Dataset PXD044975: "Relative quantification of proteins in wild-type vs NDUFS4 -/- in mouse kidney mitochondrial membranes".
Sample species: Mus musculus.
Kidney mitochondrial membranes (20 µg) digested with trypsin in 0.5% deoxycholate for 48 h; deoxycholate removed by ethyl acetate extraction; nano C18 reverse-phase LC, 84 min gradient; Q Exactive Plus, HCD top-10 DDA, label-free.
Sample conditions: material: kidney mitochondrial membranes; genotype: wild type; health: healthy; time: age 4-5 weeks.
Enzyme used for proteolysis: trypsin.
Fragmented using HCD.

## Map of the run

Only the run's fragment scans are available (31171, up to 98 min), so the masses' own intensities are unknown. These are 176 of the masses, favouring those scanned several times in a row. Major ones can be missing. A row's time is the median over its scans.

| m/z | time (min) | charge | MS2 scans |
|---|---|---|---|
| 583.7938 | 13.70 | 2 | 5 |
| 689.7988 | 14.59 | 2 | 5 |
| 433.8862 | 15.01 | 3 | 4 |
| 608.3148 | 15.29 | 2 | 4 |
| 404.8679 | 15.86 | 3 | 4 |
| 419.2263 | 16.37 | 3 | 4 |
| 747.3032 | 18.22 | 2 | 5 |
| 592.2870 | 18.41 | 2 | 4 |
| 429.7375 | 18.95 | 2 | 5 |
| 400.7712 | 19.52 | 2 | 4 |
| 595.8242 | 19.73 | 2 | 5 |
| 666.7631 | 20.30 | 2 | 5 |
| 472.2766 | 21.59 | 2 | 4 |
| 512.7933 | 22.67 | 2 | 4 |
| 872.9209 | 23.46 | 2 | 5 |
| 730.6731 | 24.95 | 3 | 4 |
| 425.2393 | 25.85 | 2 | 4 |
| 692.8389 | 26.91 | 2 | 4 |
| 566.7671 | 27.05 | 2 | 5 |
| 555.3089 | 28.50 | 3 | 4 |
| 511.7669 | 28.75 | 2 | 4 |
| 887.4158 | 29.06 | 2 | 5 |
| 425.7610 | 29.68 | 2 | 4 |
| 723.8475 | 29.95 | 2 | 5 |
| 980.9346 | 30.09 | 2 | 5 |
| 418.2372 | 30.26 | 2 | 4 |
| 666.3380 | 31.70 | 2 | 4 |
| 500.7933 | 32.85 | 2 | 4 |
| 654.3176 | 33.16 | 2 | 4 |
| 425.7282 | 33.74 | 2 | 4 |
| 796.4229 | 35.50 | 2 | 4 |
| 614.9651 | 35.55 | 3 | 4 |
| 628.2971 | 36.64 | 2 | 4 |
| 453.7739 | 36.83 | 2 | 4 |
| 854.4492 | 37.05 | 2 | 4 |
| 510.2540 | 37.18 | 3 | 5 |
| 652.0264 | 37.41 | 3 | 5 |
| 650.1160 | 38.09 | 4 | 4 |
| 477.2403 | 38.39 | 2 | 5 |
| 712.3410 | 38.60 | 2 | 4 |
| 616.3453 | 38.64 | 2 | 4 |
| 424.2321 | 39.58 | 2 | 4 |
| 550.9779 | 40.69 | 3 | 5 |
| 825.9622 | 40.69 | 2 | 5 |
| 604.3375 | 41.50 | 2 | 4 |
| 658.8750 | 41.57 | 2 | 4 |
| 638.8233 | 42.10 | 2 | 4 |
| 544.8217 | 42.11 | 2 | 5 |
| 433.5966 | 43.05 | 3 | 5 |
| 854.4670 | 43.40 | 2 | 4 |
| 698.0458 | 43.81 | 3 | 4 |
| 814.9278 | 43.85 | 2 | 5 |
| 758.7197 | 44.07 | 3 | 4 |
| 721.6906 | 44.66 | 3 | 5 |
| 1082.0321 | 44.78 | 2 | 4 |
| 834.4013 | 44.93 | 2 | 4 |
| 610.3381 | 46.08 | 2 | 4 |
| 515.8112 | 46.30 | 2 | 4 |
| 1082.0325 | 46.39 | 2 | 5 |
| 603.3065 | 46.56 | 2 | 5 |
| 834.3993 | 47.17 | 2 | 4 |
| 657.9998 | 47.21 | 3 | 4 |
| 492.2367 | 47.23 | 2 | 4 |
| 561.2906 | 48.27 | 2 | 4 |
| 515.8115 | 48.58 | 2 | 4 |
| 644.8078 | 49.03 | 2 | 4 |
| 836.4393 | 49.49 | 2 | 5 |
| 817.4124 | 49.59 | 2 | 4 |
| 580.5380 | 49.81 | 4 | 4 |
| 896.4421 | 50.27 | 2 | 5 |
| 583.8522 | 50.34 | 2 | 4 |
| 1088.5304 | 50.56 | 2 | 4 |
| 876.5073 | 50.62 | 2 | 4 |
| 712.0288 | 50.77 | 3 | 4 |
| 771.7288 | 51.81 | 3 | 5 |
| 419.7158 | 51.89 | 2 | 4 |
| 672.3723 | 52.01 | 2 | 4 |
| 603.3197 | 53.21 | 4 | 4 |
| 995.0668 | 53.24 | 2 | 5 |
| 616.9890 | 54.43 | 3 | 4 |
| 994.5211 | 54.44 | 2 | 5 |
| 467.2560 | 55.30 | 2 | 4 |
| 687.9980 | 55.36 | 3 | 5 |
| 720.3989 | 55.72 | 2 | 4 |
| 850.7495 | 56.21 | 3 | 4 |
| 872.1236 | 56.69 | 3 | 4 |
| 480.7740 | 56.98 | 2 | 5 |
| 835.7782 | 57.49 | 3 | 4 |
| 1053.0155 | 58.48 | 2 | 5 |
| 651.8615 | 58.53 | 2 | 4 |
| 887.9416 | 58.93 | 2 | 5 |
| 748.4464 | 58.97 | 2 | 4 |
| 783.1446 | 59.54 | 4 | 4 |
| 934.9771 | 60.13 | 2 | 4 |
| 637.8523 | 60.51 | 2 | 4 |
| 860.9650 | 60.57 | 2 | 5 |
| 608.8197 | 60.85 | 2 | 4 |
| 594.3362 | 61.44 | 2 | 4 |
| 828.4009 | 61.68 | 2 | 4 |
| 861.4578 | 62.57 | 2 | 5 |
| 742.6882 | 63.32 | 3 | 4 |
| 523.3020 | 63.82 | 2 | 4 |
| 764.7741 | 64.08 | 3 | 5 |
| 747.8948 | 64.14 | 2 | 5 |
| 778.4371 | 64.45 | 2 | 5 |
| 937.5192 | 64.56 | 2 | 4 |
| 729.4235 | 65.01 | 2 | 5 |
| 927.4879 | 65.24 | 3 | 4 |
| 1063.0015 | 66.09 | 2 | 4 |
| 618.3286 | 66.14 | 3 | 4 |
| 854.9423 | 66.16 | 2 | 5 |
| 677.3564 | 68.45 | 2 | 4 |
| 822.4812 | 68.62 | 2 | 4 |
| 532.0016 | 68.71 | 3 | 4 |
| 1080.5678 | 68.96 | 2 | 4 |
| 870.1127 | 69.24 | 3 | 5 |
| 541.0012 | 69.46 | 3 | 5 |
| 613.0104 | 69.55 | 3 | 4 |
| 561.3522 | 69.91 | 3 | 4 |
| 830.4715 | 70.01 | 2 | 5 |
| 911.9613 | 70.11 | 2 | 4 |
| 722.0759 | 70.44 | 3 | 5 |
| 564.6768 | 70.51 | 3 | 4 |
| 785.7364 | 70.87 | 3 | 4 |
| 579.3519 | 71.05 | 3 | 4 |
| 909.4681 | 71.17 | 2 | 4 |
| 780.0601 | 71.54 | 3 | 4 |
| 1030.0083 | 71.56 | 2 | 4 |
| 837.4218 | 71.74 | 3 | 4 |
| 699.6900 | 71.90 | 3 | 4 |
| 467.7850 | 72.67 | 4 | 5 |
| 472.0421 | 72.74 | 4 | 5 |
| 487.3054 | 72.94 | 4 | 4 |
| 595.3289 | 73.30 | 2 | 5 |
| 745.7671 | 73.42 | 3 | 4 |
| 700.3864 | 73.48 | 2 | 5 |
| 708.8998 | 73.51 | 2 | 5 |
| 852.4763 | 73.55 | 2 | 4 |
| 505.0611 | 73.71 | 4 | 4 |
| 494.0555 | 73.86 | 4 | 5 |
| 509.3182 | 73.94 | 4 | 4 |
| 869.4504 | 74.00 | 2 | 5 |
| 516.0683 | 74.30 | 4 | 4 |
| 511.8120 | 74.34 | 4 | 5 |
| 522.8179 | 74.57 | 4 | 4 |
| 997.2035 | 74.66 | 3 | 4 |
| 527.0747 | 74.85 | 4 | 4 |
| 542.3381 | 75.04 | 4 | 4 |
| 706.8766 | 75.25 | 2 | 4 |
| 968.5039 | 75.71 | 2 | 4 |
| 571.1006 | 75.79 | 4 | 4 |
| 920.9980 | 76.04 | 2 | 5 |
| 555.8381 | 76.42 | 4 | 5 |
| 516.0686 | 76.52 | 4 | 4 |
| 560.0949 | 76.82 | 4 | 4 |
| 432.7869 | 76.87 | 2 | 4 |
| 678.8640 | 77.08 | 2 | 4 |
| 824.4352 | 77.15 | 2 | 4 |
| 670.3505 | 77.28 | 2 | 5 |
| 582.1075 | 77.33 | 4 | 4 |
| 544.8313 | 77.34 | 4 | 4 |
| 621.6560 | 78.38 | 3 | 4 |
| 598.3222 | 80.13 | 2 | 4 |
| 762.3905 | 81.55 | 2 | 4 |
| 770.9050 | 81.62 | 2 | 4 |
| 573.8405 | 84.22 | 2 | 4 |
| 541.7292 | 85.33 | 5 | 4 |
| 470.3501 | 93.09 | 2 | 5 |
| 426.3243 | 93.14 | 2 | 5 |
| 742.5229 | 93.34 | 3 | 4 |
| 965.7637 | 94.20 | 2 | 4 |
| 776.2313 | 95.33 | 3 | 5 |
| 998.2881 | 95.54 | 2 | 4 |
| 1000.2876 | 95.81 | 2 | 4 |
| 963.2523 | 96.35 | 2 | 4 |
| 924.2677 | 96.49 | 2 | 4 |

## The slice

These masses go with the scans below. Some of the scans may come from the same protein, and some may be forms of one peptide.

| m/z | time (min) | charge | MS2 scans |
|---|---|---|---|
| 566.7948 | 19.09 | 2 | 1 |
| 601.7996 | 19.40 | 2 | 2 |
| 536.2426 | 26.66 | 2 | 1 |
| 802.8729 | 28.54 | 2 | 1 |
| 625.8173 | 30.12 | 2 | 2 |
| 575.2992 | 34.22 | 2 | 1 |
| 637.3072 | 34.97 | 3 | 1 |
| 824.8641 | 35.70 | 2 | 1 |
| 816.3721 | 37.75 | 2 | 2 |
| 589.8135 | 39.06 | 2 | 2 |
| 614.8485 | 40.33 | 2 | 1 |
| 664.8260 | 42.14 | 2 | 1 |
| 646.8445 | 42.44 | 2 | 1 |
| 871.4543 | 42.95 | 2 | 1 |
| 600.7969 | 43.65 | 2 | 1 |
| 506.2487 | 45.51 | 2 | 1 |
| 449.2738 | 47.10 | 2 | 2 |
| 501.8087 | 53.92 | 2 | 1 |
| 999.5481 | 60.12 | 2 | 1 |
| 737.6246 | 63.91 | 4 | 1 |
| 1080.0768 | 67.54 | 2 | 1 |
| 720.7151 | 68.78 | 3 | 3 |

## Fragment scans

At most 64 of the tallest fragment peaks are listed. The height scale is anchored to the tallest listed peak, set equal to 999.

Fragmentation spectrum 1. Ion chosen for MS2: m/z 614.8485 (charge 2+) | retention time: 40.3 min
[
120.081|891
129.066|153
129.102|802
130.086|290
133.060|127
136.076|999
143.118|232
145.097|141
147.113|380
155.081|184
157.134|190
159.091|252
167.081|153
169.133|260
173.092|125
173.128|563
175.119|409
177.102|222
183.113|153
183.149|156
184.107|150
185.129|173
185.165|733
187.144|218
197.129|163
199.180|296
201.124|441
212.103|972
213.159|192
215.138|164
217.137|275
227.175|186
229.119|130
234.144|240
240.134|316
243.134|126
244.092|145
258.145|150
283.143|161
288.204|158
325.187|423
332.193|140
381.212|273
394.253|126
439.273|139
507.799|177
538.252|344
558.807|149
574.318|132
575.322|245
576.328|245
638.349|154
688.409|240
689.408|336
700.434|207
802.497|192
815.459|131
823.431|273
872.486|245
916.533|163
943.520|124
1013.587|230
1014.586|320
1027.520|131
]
Peak annotations:
175.119 y1
288.204 y2
700.434 y6
815.459 y7
872.486 y8
943.520 y9
185.129 b2
157.134 a2
Sequences that fit:
* LATAGDGLIELR: fairly confident

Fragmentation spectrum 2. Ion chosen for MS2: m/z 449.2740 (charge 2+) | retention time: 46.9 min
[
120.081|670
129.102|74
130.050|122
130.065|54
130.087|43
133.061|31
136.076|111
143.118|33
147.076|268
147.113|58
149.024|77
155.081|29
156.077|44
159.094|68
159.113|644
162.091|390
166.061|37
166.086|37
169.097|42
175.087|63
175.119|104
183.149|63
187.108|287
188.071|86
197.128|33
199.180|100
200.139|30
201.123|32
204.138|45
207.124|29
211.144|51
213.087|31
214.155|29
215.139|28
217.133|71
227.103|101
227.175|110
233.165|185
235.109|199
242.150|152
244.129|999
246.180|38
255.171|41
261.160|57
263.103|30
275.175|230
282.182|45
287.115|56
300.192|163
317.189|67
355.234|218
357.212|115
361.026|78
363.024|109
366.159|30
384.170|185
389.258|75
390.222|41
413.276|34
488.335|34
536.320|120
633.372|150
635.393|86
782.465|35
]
Peak annotations:
147.076 y1
244.129 y2
357.212 y3
187.108 b2
300.192 b3
413.276 b4
130.050 y1-17
227.103 y2-17
169.097 b2-18
282.182 b3-18
159.113 a2
355.234 internal LLQ
Sequences that fit:
* SVLLQLPQ: confident

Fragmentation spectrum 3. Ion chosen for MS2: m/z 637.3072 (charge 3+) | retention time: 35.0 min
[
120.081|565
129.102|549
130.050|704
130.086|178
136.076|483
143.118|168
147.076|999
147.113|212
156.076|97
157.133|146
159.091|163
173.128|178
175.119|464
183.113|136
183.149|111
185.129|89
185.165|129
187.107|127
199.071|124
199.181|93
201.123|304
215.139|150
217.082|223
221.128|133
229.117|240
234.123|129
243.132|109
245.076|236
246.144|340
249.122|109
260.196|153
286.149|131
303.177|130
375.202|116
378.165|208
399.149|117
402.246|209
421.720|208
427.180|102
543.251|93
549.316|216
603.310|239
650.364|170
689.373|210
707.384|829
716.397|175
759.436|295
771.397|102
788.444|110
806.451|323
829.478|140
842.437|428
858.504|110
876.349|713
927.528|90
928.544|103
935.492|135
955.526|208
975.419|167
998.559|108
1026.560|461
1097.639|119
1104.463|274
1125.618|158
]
Peak annotations:
175.119 y1
303.177 y2
402.246 y3
549.316 y4
650.364 y5
707.384 y6
806.451 y7
935.492 y8
286.149 b2
543.251 b4
876.349 b7
975.419 b8
1104.463 b9
689.373 y6-18
788.444 y7-18
375.202 internal FVQ
120.081 imm(F)
Sequences that fit:
* EREQMSDVEVGTFVQR: confident

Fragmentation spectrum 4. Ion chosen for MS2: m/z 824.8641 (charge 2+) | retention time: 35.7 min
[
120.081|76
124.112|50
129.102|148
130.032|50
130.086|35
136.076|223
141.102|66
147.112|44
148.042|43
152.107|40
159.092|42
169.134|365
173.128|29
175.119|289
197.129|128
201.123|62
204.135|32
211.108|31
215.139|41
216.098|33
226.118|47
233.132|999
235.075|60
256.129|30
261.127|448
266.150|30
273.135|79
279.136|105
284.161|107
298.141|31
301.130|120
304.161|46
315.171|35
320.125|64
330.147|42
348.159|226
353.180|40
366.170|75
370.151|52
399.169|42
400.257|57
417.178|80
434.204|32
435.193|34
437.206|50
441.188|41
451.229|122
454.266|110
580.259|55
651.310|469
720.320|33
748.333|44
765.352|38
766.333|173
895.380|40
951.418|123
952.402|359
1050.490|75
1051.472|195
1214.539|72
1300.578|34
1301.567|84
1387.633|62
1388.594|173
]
Peak annotations:
175.119 y1
304.161 y2
451.229 y3
651.310 y5
766.333 y6
895.380 y7
952.402 y8
1051.472 y9
1214.539 y10
1301.567 y11
1388.594 y12
261.127 b2
348.159 b3
435.193 b4
434.204 y3-17
748.333 y6-18
197.129 b2-64
284.161 b3-64
330.147 b3-18
417.178 b4-18
233.132 a2
173.128 internal IS-28
201.123 internal IS
437.206 internal SSYV
120.081 imm(F)
136.076 imm(Y)
Sequences that fit:
* M(+15.99)ISSYVGEN(+0.98)AEFER: confident

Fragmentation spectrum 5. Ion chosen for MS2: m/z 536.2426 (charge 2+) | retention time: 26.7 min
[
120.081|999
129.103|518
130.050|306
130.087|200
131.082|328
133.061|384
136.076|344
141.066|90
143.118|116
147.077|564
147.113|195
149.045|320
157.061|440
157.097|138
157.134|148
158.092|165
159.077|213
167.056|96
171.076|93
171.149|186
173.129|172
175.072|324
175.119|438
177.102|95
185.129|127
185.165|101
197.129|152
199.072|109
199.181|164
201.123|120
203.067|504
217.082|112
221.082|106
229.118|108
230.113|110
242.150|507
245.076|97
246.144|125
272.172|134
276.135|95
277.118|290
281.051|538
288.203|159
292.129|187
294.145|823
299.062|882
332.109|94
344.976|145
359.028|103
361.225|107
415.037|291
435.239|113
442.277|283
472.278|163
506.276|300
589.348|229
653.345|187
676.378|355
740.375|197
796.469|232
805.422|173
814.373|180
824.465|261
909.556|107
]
Peak annotations:
175.119 y1
288.203 y2
435.239 y3
506.276 y4
653.345 y5
740.375 y6
203.067 b2
332.109 b3
158.092 y1-17
442.277 y4-64
589.348 y5-64
676.378 y6-64
805.422 y7-64
175.072 a2
120.081 imm(F)
Sequences that fit:
* SDESFAM(+15.99)IR: confident

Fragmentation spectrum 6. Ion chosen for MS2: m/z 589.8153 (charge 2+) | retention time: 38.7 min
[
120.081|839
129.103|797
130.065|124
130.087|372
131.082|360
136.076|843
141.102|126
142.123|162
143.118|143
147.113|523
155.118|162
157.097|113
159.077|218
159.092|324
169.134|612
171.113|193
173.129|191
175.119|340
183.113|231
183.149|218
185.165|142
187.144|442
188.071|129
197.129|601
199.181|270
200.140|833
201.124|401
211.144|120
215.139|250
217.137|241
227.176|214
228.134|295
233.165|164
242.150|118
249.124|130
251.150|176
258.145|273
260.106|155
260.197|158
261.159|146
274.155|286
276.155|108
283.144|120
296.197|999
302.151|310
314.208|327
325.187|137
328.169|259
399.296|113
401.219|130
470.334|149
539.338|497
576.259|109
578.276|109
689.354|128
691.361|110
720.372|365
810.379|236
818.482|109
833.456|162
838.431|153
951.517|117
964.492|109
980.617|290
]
Peak annotations:
147.113 y1
720.372 y7
833.456 y8
964.492 y9
215.139 b2
129.103 y1-18
130.087 y1-17
197.129 b2-18
328.169 b3-18
187.144 a2
Sequences that fit:
* LTMLGAMQVSK: leaning

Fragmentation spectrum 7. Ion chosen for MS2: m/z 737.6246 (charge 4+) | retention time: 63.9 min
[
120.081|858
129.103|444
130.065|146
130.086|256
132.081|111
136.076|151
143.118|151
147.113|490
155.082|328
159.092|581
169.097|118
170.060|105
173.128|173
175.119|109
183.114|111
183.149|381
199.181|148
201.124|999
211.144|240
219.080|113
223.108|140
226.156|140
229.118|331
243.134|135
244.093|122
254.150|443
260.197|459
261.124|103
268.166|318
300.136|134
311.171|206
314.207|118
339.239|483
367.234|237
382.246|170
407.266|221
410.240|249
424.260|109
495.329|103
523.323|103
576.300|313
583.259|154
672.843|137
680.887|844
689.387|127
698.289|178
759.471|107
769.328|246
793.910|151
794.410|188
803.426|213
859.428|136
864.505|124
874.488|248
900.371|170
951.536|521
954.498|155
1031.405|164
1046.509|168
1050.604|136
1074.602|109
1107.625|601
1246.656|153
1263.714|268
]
Peak annotations:
147.113 y1
260.197 y2
576.300 y5
689.387 y6
803.426 y7
1046.509 y9
219.080 b2
672.843 b13^2+
793.910 b15^2+
859.428 b16^2+
129.103 y1-18
130.086 y1-17
300.136 b3-18
794.410 b15^2+ isotope
Sequences that fit:
* MSVGDKDKGVDVIIEMLANENLSNDLK: fairly confident

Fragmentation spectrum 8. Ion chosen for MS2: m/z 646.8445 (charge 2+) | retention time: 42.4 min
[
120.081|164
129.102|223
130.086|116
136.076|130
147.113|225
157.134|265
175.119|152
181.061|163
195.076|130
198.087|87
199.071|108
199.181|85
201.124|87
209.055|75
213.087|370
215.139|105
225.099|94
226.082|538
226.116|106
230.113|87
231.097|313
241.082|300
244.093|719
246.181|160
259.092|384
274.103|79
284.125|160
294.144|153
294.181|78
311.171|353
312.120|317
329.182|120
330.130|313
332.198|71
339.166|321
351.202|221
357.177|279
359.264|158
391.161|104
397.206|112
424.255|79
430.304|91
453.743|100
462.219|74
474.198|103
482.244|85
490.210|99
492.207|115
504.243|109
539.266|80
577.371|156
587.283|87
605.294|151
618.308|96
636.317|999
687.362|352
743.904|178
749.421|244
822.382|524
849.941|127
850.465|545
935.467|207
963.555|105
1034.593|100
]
Peak annotations:
147.113 y1
246.181 y2
359.264 y3
430.304 y4
577.371 y5
749.421 y7
850.465 y8
963.555 y9
1034.593 y10
259.092 b2
330.130 b3
129.102 y1-18
130.086 y1-17
241.082 b2-18
312.120 b3-18
231.097 a2
274.103 internal TGD
332.198 internal FAL
391.161 internal GDFA
120.081 imm(F)
Sequences that fit:
* EEAITGDFALVK: fairly confident

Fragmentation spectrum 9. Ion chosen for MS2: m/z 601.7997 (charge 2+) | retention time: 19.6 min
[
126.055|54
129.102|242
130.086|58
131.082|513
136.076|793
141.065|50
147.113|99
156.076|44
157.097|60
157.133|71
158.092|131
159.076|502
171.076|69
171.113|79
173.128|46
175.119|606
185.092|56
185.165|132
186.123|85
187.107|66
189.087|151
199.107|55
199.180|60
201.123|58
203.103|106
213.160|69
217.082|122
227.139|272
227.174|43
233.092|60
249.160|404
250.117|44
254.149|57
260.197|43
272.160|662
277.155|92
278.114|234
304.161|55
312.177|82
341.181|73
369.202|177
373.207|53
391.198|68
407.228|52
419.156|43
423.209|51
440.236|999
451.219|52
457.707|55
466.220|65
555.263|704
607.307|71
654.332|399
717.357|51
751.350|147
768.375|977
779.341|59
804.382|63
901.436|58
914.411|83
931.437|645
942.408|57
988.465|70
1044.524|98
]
Peak annotations:
175.119 y1
312.177 y2
369.202 y3
440.236 y4
555.263 y5
654.332 y6
768.375 y7
931.437 y8
466.220 y8^2+
1044.524 y9
159.076 b2
272.160 b3
158.092 y1-17
423.209 y4-17
751.350 y7-17
914.411 y8-17
457.707 y8-17^2+
141.065 b2-18
254.149 b3-18
131.082 a2
249.160 internal LY-28
250.117 internal YN-28
277.155 internal LY
278.114 internal YN
391.198 internal LYN
136.076 imm(Y)
Sequences that fit:
* SALYNVDAGHR: confident

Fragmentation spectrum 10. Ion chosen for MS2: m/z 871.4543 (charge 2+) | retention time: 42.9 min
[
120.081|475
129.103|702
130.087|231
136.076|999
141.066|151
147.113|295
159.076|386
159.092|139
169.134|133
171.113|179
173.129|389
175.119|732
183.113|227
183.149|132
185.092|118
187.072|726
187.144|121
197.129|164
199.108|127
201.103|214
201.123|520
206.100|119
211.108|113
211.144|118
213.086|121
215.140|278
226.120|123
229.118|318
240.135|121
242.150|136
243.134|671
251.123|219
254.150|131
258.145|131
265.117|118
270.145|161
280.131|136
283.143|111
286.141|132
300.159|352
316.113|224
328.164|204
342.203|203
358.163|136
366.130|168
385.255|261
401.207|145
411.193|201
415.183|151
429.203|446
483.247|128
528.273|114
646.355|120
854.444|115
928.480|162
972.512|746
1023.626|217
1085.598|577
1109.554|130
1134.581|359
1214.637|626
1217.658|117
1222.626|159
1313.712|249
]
Peak annotations:
175.119 y1
646.355 y6
972.512 y9
1085.598 y10
1214.637 y11
1313.712 y12
187.072 b2
300.159 b3
429.203 b4
528.273 b5
854.444 y8-17
411.193 b4-18
159.076 a2
401.207 a4
283.143 internal PQG
342.203 internal LEV
358.163 internal EVE
Sequences that fit:
* GELEVELTPQGTLAER: confident

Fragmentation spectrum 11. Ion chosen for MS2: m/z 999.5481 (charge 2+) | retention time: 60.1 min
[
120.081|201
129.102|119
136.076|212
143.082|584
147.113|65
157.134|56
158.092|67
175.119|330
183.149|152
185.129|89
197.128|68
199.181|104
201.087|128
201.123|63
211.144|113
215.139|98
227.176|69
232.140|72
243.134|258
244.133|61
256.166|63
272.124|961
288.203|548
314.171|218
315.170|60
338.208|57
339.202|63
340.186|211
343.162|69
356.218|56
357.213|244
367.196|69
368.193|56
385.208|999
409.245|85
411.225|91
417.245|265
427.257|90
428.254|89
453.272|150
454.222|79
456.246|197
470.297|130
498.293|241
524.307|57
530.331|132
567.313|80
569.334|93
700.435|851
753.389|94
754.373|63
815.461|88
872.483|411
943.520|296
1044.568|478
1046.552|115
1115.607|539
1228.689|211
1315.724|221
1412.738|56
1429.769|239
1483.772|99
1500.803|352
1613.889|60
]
Compared with scan 1, the neutral mass is about 769.40 Da heavier. Shared peaks include that scan's y1, y2, y6, y7, y8 and y9.
Peak annotations:
175.119 y1
288.203 y2
417.245 y3
530.331 y4
700.435 y6
815.461 y7
872.483 y8
943.520 y9
1044.568 y10
1115.607 y11
1228.689 y12
1315.724 y13
1429.769 y14
1500.803 y15
1613.889 y16
143.082 b2
272.124 b3
385.208 b4
498.293 b5
569.334 b6
158.092 y1-17
1412.738 y14-17
1483.772 y15-17
367.196 b4-18
244.133 a3
357.213 a4
470.297 a5
157.134 internal IA-28
185.129 internal IA
199.181 internal LI-28
201.087 internal AE
201.123 internal SL
215.139 internal EL-28
227.176 internal LI
243.134 internal EL
314.171 internal AEL
338.208 internal ELI-18
343.162 internal GDGL
356.218 internal ELI
427.257 internal AELI
Sequences that fit:
* AAELIANSLATAGDGLIELR: confident

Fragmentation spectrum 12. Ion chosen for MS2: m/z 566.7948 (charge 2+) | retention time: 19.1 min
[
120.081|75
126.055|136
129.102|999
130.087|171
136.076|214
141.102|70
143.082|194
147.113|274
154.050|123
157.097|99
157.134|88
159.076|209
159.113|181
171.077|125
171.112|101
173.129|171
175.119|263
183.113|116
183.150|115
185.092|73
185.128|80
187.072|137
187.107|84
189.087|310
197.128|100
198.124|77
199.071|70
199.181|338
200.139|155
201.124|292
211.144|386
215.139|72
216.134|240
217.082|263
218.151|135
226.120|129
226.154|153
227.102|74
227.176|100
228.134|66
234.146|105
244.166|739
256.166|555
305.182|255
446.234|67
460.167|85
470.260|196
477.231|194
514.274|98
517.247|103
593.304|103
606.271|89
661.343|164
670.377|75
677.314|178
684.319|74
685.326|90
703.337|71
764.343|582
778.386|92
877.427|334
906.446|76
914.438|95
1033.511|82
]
Peak annotations:
218.151 y2
305.182 y3
477.231 y5
606.271 y6
677.314 y7
764.343 y8
877.427 y9
143.082 b2
256.166 b3
200.139 y2-18
201.124 y2-17
Sequences that fit:
* AAIISAEGDSKA: confident

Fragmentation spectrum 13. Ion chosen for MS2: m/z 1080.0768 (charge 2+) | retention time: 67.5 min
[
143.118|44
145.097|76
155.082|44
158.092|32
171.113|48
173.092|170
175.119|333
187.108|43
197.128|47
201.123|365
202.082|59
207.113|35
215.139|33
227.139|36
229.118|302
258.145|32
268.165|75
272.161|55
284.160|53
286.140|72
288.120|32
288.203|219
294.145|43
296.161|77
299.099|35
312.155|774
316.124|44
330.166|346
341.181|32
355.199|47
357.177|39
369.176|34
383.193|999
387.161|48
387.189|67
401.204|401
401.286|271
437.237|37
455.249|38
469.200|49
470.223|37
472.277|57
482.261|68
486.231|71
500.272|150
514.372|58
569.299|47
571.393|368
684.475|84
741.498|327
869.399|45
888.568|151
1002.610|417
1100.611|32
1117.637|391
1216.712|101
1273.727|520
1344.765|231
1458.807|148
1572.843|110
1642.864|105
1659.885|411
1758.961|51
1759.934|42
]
Peak annotations:
175.119 y1
288.203 y2
401.286 y3
514.372 y4
571.393 y5
684.475 y6
741.498 y7
888.568 y8
1002.610 y9
1117.637 y10
1216.712 y11
1273.727 y12
1344.765 y13
1458.807 y14
1572.843 y15
1659.885 y16
1758.961 y17
229.118 b2
330.166 b3
401.204 b4
500.272 b5
158.092 y1-17
1100.611 y10-17
1642.864 y16-17
312.155 b3-18
383.193 b4-18
482.261 b5-18
569.299 b6-18
869.399 b9-17
201.123 a2
472.277 a5
143.118 internal AV-28
145.097 internal TA-28
155.082 internal TA-18
171.113 internal AV
173.092 internal TA
187.108 internal VS
197.128 internal LT-18
202.082 internal SN
215.139 internal LT
258.145 internal AVS
272.161 internal TAV
316.124 internal SNN
387.161 internal SNNA
Sequences that fit:
* DLTAVSNNAGVDNFGLGLLLR: confident

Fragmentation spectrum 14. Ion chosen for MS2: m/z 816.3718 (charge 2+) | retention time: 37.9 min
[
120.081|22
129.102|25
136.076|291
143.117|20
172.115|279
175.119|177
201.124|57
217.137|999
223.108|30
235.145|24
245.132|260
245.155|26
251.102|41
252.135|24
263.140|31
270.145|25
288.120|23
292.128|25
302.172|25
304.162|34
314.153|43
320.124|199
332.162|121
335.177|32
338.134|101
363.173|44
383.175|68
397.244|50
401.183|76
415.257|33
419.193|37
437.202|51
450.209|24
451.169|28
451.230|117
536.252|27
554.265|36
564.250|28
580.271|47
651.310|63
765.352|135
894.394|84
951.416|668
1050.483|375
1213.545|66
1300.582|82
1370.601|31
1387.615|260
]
Compared with scan 4, the neutral mass is about 16.98 Da lighter. Recurring here: that scan's y1, y2, y3 and y5.
Peak annotations:
175.119 y1
304.162 y2
451.230 y3
580.271 y4
651.310 y5
765.352 y6
894.394 y7
951.416 y8
1050.483 y9
1213.545 y10
1300.582 y11
1387.615 y12
245.132 b2
332.162 b3
419.193 b4
314.153 b3-18
401.183 b4-18
564.250 b5-18
217.137 a2
201.124 internal IS
223.108 internal SY-28
235.145 internal YV-28
251.102 internal SY
263.140 internal YV
320.124 internal SSY-18
338.134 internal SSY
437.202 internal SSYV
120.081 imm(F)
136.076 imm(Y)
Sequences that fit:
* MISSYVGENAEFER: confident

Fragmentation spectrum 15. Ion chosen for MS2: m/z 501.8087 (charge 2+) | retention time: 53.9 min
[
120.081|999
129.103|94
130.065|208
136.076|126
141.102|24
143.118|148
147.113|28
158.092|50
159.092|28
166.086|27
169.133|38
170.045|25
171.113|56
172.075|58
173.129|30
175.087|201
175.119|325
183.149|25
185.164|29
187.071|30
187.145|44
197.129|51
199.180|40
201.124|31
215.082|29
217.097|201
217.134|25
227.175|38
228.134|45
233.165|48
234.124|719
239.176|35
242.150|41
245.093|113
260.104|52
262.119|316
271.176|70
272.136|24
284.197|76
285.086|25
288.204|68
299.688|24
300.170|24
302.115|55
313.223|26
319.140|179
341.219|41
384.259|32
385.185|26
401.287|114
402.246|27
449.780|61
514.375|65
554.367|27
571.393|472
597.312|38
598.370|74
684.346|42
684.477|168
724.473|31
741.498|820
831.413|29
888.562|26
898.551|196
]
Relative to scan 13, the neutral mass is about 1156.54 Da lighter. Recurring here: that scan's y1, y2, y3, y4, y5, y6, y7 and y8.
Peak annotations:
175.119 y1
288.204 y2
401.287 y3
514.375 y4
571.393 y5
684.477 y6
741.498 y7
888.562 y8
262.119 b2
319.140 b3
158.092 y1-17
271.176 y2-17
384.259 y3-17
554.367 y5-17
724.473 y7-17
245.093 b2-17
302.115 b3-17
234.124 a2
143.118 internal GL-28
171.113 internal GL
199.180 internal LL-28
227.175 internal LL
228.134 internal GLG
284.197 internal LGL
341.219 internal GLGL
120.081 imm(F)
Sequences that fit:
* NFGLGLLLR: confident

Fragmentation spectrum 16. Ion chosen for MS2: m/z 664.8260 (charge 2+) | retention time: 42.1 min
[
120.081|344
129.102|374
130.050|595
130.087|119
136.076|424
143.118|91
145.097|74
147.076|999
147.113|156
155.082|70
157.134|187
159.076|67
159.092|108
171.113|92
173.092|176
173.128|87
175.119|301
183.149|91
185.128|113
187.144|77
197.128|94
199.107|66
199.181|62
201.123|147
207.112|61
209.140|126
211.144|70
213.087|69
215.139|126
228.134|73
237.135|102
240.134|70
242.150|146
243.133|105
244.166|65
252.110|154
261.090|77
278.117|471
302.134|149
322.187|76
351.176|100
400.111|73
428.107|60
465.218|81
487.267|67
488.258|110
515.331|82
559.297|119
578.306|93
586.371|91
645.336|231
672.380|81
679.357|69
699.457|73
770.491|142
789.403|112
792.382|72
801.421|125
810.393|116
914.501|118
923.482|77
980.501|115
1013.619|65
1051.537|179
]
Peak annotations:
147.076 y1
278.117 y2
252.110 b3
351.176 b4
465.218 b5
578.306 b6
679.357 b7
810.393 b8
923.482 b9
980.501 b10
1051.537 b11
130.050 y1-17
261.090 y2-17
792.382 b8-18
242.150 internal LGA
Sequences that fit:
* GGHVNLTMLGAMQ: confident

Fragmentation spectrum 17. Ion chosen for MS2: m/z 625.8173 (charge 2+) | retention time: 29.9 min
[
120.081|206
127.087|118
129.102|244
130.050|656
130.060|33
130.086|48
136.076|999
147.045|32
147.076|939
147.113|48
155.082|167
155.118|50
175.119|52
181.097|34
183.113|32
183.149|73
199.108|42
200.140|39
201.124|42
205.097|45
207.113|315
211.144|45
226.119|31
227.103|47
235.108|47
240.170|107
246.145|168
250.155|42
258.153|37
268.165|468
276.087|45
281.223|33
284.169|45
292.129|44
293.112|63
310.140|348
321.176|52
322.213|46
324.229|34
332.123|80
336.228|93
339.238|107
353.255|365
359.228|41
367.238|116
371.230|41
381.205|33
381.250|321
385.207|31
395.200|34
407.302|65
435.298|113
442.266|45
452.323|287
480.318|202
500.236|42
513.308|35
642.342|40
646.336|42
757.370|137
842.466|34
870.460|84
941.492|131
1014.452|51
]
Peak annotations:
147.076 y1
310.140 y2
371.230 b3
442.266 b4
513.308 b5
642.342 b6
757.370 b7
870.460 b8
941.492 b9
130.050 y1-17
292.129 y2-18
293.112 y2-17
842.466 a8
207.113 internal AY-28
235.108 internal AY
385.207 internal LEAA
136.076 imm(Y)
Sequences that fit:
* KLEAAEDIAYQ: confident

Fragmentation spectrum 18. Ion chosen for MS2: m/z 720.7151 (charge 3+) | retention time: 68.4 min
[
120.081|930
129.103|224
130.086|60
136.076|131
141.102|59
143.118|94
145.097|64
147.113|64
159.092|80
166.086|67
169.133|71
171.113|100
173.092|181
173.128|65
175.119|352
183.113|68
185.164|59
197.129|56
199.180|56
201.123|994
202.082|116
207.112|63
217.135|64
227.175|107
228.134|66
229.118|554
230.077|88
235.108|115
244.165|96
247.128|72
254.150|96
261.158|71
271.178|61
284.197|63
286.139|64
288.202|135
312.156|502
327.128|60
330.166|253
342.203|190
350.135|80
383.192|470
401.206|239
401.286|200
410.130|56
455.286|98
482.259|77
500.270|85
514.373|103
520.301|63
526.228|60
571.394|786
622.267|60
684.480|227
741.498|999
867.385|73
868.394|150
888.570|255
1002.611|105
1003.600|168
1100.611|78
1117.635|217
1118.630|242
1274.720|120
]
Relative to scan 13, this peptide measures about 0.98 Da heavier. The peaks in common include scan 13's y1, y2, y3, y4, y5, y6, y7 and y8. Moved by the same mass: that scan's y9 to 1003.600, y10 to 1118.630, y12 to 1274.720.
Peak annotations:
175.119 y1
288.202 y2
401.286 y3
514.373 y4
571.394 y5
684.480 y6
741.498 y7
888.570 y8
1003.600 y9
1118.630 y10
1274.720 y12
229.118 b2
330.166 b3
401.206 b4
500.270 b5
271.178 y2-17
1100.611 y10-18
312.156 b3-18
383.192 b4-18
482.259 b5-18
201.123 a2
143.118 internal AV-28
145.097 internal TA-28
171.113 internal AV
173.092 internal TA
199.180 internal LL-28
202.082 internal SN
227.175 internal LL
228.134 internal AGV
284.197 internal LGL
120.081 imm(F)
Sequences that fit:
* DLTAVSNNAGVDN(+0.98)FGLGLLLR: tentative
* DLTAVSNN(+0.98)AGVDNFGLGLLLR: doubtful
* DLTAVSN(+0.98)NAGVDNFGLGLLLR: doubtful

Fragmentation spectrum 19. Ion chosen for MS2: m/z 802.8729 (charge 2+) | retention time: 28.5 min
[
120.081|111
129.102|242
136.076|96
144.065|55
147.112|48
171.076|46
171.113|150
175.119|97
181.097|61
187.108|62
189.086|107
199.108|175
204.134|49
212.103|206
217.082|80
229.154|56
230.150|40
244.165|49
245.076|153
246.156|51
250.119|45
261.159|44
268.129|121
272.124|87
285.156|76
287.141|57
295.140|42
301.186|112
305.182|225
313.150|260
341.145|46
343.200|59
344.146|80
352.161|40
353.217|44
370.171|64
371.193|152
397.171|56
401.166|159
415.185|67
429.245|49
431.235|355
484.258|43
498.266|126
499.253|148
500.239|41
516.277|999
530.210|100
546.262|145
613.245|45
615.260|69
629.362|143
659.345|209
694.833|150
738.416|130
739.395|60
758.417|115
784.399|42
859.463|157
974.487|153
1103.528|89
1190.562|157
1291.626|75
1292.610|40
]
Peak annotations:
175.119 y1
246.156 y2
431.235 y4
546.262 y5
659.345 y6
758.417 y7
859.463 y8
974.487 y9
1103.528 y10
1190.562 y11
1291.626 y12
694.833 y13^2+
217.082 b2
415.185 b4
371.193 y7-17^2+
397.171 b4-18
613.245 b6-18
189.086 a2
530.210 internal PTSED
Sequences that fit:
* DTPTSEDTVLDGQAR: confident

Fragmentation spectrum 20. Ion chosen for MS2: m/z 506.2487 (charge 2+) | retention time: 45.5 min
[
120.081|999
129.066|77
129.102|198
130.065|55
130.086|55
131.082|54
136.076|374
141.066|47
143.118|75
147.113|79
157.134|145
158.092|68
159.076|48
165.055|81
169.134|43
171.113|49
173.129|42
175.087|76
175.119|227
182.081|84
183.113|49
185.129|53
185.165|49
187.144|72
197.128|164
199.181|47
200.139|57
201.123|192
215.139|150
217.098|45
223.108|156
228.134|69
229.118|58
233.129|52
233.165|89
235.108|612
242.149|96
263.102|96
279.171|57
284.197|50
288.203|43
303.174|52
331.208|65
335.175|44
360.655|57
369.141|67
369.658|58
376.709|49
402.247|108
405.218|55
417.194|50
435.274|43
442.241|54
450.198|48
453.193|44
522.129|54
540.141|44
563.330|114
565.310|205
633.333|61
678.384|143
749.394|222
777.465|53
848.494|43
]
Peak annotations:
175.119 y1
288.203 y2
435.274 y3
563.330 y4
749.394 y6
263.102 b2
158.092 y1-17
235.108 a2
120.081 imm(F)
Sequences that fit:
* DFADQFLR: leaning

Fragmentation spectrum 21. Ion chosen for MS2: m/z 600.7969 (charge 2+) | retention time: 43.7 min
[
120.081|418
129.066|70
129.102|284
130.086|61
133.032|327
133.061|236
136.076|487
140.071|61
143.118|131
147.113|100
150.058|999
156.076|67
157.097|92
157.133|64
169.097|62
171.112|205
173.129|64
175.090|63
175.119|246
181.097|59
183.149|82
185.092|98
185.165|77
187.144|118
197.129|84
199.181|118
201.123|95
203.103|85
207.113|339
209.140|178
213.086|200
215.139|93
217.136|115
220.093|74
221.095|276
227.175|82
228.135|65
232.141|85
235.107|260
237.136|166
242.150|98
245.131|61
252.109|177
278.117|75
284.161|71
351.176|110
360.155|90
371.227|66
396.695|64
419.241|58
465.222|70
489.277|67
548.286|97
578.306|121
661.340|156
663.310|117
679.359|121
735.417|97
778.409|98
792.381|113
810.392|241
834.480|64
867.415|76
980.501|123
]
Compared with scan 16, this peptide measures about 128.06 Da lighter. Shared peaks include that scan's b3, b4, b5, b6, b7, b8 and b10. Moved by the same mass: that scan's y2 to 150.058 (y1 here).
Peak annotations:
150.058 y1
221.095 y2
278.117 y3
252.109 b3
351.176 b4
465.222 b5
578.306 b6
679.359 b7
810.392 b8
980.501 b10
661.340 b7-18
792.381 b8-18
396.695 b8-18^2+
242.150 internal LGA
Sequences that fit:
* GGHVNLTMLGAM: confident

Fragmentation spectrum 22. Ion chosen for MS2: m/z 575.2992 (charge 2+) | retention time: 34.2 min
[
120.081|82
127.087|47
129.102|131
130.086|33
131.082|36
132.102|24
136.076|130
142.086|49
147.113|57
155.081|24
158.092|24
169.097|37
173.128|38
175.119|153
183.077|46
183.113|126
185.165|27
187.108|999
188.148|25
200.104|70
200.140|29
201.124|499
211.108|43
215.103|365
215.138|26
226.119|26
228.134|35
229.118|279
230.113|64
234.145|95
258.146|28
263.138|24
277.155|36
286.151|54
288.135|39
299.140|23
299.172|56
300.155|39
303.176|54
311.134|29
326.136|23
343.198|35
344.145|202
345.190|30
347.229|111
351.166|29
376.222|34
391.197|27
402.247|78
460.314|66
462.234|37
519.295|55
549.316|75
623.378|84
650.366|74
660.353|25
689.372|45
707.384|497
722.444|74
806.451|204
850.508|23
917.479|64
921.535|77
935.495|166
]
Compared with scan 3, the neutral mass is about 760.32 Da lighter. Recurring here: that scan's y1, y2, y3, y4, y5, y6, y7 and y8. Shifted by that mass: scan 3's b8 to 215.103 (b2 here), b9 to 344.145 (b3 here).
Peak annotations:
175.119 y1
303.176 y2
402.247 y3
549.316 y4
650.366 y5
707.384 y6
806.451 y7
935.495 y8
215.103 b2
344.145 b3
158.092 y1-17
286.151 y2-17
689.372 y6-18
345.190 y6-18^2+
917.479 y8-18
326.136 b3-18
187.108 a2
200.140 internal VQ-28
201.124 internal VE-28
211.108 internal VE-18
228.134 internal VQ
229.118 internal VE
258.146 internal VGT
120.081 imm(F)
Sequences that fit:
* DVEVGTFVQR: confident

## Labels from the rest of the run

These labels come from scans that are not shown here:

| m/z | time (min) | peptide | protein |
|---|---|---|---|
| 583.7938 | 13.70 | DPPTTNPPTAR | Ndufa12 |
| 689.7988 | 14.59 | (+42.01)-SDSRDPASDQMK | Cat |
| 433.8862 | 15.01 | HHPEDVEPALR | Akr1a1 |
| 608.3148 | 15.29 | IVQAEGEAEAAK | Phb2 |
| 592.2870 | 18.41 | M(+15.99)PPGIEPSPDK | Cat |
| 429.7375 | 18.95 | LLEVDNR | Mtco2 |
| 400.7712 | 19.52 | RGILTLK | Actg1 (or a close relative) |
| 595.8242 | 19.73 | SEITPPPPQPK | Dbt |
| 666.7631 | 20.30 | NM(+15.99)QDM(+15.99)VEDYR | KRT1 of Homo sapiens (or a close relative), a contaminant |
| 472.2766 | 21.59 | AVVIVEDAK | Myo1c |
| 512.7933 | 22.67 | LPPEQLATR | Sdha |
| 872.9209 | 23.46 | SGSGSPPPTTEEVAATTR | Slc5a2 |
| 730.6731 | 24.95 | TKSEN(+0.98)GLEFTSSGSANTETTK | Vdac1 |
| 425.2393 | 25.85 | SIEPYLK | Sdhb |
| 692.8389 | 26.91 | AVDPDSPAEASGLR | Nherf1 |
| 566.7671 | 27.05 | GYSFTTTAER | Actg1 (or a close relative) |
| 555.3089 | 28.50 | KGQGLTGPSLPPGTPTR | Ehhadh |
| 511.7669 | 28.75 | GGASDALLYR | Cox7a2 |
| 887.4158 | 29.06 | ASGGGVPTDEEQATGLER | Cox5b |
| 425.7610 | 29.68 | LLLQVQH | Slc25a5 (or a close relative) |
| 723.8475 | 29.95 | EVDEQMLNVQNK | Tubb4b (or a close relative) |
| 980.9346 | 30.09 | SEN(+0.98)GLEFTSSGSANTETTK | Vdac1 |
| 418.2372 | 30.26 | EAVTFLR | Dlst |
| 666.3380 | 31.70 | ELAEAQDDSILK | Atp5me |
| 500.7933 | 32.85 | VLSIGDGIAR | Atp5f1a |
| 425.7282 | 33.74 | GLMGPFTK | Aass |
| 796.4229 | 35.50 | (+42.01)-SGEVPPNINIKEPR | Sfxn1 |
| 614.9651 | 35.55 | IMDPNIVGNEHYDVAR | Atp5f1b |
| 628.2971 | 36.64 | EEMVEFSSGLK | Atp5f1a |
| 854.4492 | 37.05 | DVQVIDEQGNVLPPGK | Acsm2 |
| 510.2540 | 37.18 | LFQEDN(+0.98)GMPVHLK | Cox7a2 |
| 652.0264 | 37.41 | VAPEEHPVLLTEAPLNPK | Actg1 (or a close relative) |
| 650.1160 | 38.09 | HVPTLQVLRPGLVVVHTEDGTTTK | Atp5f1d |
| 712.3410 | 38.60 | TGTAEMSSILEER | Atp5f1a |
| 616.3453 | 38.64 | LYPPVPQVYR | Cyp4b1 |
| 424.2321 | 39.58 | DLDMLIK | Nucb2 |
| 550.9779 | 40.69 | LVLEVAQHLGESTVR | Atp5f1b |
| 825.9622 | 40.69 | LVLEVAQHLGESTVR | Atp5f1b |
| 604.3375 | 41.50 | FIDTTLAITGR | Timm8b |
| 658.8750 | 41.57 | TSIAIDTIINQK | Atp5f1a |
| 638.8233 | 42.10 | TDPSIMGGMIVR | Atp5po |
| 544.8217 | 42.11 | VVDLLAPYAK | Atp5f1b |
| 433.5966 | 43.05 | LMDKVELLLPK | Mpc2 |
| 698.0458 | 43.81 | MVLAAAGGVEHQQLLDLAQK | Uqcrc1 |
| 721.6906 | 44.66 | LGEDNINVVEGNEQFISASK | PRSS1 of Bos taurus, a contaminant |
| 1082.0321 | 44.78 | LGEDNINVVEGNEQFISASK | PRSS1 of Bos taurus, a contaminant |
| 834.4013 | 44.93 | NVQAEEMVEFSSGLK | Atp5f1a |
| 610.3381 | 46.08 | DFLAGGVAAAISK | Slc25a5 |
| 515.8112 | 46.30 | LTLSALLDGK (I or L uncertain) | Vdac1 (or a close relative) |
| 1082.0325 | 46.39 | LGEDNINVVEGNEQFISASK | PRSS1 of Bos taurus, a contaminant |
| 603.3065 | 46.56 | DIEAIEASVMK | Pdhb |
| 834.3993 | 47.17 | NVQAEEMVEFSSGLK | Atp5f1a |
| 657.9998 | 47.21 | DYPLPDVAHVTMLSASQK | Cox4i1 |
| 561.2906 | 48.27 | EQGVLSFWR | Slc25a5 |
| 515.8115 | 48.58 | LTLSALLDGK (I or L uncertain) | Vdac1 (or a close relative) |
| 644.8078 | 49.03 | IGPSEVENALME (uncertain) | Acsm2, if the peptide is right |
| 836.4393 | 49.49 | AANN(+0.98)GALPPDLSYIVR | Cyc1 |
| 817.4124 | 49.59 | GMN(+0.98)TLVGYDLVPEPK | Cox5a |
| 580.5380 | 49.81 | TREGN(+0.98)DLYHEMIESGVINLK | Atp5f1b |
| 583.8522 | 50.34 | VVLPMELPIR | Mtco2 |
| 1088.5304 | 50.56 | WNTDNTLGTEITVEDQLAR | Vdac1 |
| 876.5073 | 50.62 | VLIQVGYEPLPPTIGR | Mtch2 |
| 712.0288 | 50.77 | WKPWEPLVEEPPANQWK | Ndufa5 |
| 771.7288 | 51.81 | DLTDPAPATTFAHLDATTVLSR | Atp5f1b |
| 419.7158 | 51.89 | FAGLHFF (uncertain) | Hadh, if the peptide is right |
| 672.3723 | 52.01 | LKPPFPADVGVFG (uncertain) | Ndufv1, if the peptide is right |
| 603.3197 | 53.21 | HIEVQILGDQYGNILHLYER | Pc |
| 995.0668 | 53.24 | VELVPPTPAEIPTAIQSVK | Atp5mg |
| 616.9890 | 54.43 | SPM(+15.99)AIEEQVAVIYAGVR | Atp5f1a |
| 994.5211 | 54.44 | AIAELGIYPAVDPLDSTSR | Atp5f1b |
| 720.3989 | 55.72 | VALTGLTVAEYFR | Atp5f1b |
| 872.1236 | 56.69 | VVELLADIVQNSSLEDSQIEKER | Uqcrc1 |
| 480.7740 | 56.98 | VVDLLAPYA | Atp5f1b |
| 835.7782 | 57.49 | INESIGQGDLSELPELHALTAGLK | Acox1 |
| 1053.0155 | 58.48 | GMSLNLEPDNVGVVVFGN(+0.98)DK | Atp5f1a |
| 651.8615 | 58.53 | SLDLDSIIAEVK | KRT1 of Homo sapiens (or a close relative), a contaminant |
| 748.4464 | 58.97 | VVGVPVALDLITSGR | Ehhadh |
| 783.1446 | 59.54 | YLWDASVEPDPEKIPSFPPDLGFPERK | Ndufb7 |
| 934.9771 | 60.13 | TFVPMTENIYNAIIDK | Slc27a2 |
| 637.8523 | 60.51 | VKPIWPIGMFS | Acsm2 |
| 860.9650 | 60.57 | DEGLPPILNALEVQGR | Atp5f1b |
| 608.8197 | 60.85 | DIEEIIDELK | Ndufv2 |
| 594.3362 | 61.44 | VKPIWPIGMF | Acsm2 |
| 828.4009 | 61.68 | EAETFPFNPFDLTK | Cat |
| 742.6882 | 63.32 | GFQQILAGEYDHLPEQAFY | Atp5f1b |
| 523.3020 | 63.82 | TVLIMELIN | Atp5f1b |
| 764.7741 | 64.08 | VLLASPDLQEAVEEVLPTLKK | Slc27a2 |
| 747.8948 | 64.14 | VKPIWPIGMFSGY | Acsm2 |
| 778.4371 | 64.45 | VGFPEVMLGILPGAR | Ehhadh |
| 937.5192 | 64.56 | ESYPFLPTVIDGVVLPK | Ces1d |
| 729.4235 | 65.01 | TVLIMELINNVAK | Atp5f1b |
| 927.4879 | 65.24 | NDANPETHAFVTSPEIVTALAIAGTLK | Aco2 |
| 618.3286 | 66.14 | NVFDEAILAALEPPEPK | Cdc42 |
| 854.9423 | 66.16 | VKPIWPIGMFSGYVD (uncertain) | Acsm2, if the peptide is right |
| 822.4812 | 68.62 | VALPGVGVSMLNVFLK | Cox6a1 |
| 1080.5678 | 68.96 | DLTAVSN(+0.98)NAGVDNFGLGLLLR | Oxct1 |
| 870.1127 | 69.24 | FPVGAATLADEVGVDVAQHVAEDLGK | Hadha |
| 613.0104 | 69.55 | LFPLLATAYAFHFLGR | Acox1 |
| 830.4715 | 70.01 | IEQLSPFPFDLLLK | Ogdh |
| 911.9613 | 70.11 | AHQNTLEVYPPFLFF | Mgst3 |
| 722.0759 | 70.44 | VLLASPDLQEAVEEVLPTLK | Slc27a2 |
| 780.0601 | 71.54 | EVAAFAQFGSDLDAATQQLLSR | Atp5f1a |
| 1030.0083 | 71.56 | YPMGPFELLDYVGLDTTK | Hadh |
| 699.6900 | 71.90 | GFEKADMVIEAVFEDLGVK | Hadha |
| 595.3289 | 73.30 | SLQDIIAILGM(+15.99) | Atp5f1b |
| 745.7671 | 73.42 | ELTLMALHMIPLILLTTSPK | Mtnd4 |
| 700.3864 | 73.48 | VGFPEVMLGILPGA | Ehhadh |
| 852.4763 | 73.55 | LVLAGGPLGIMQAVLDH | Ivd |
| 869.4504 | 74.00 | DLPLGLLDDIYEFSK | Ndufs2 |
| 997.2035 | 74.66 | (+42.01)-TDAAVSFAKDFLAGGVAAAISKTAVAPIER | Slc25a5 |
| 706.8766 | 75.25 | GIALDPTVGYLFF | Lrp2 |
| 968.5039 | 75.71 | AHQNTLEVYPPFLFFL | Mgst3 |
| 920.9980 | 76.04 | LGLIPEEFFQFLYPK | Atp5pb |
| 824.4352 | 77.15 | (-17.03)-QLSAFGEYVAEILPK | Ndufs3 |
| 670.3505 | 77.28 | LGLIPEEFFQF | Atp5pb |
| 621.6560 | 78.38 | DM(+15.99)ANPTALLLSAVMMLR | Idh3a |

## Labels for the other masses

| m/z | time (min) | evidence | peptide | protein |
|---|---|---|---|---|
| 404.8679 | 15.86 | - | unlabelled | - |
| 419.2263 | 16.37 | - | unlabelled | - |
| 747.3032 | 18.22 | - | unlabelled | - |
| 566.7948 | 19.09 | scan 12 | AAIISAEGDSKA | Phb1 |
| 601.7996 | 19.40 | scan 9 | SALYNVDAGHR | Phb1 |
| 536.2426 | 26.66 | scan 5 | SDESFAM(+15.99)IR | Oxct1 |
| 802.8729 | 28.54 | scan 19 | DTPTSEDTVLDGQAR | Bsnd |
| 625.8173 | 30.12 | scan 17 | KLEAAEDIAYQ | Phb1 |
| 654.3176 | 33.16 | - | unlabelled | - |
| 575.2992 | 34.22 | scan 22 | DVEVGTFVQR | Echdc2 |
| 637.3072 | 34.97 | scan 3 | EREQMSDVEVGTFVQR | Echdc2 |
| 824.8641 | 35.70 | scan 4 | M(+15.99)ISSYVGEN(+0.98)AEFER | Oxct1 |
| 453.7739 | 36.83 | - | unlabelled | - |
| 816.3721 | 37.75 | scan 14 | MISSYVGENAEFER | Oxct1 |
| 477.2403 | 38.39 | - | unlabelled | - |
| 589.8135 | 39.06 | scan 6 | LTMLGAMQVSK (uncertain) | Oxct1, if the peptide is right |
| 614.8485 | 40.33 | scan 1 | LATAGDGLIELR | Phb1 |
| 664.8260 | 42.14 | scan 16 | GGHVNLTMLGAMQ | Oxct1 |
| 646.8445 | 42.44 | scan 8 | EEAITGDFALVK | Oxct1 |
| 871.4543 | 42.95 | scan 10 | GELEVELTPQGTLAER | Oxct1 |
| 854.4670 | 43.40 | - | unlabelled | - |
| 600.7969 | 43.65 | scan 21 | GGHVNLTMLGAM | Oxct1 |
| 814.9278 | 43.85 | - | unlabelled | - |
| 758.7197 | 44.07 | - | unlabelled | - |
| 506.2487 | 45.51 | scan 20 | DFADQFLR (uncertain) | Surf4, if the peptide is right |
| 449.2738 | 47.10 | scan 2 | SVLLQLPQ | Phb1 |
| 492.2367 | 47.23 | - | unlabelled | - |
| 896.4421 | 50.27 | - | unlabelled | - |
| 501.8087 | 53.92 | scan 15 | NFGLGLLLR | Oxct1 |
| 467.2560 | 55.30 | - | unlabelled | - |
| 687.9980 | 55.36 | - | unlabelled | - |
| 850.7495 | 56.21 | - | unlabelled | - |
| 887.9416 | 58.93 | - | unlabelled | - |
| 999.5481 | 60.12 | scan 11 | AAELIANSLATAGDGLIELR | Phb1 |
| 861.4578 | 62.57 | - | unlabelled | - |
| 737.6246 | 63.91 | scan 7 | MSVGDKDKGVDVIIEMLANENLSNDLK | Cryz |
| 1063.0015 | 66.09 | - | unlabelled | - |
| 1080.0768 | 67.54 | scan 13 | DLTAVSNNAGVDNFGLGLLLR | Oxct1 |
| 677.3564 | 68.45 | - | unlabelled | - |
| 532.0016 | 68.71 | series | probably a PEG-type polymer or detergent, in a series with steps of C2H4O | - |
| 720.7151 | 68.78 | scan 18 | DLTAVSNNAGVDN(+0.98)FGLGLLLR (site uncertain) | Oxct1 |
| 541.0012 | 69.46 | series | probably a PEG-type polymer or detergent, in a series with steps of C2H4O | - |
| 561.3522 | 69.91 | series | probably a PEG-type polymer or detergent, in a series with steps of C2H4O | - |
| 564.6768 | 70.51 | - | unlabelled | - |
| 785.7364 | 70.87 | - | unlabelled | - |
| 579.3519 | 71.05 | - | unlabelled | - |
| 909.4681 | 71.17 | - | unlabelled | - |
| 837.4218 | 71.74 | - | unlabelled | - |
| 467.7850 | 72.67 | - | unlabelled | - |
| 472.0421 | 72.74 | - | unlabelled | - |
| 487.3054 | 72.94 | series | probably a PEG-type polymer or detergent, in a series with steps of C2H4O | - |
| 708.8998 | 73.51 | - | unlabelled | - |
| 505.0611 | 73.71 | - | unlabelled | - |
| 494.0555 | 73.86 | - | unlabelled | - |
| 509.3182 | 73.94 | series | probably a PEG-type polymer or detergent, in a series with steps of C2H4O | - |
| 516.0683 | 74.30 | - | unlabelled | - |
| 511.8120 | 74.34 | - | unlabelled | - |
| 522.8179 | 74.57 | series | probably a PEG-type polymer or detergent, in a series with steps of C2H4O | - |
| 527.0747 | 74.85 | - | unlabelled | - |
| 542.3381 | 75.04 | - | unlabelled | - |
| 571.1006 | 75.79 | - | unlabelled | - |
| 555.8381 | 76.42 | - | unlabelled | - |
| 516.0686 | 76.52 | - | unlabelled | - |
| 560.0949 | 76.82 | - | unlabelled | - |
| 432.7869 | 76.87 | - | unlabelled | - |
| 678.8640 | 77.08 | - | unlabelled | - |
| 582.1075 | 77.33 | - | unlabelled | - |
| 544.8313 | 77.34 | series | probably a PEG-type polymer or detergent, in a series with steps of C2H4O | - |
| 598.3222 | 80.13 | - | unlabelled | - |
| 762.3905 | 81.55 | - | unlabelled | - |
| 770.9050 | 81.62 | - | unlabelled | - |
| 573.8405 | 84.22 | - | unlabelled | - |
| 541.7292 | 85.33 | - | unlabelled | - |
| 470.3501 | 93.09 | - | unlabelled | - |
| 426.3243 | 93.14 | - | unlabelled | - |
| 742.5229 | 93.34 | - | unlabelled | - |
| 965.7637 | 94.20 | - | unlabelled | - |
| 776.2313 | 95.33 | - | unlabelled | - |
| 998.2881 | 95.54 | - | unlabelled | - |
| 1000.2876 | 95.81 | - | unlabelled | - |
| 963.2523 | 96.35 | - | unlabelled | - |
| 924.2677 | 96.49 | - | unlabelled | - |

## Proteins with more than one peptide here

- Scans 1, 2, 9, 11, 12 and 17: 6 peptides of Prohibitin 1 (Phb1, P67778). These scans cover residues 25-35, 209-250 and 265-272 of its 272 residues.
- Scans 3 and 22: 2 peptides of Enoyl-CoA hydratase domain-containing protein 2, mitochondrial (Echdc2, Q3TLP5). These scans cover residues 102-117 of its 296 residues.
- Scans 4, 5, 8, 10, 13, 14, 15, 16, 18 and 21: 8 peptides of Succinyl-CoA:3-ketoacid coenzyme A transferase 1, mitochondrial (Oxct1, Q9D0K2). These scans cover residues 84-104, 111-124, 129-144, 200-211 and 382-403 of its 520 residues. Scan 6 may belong here too.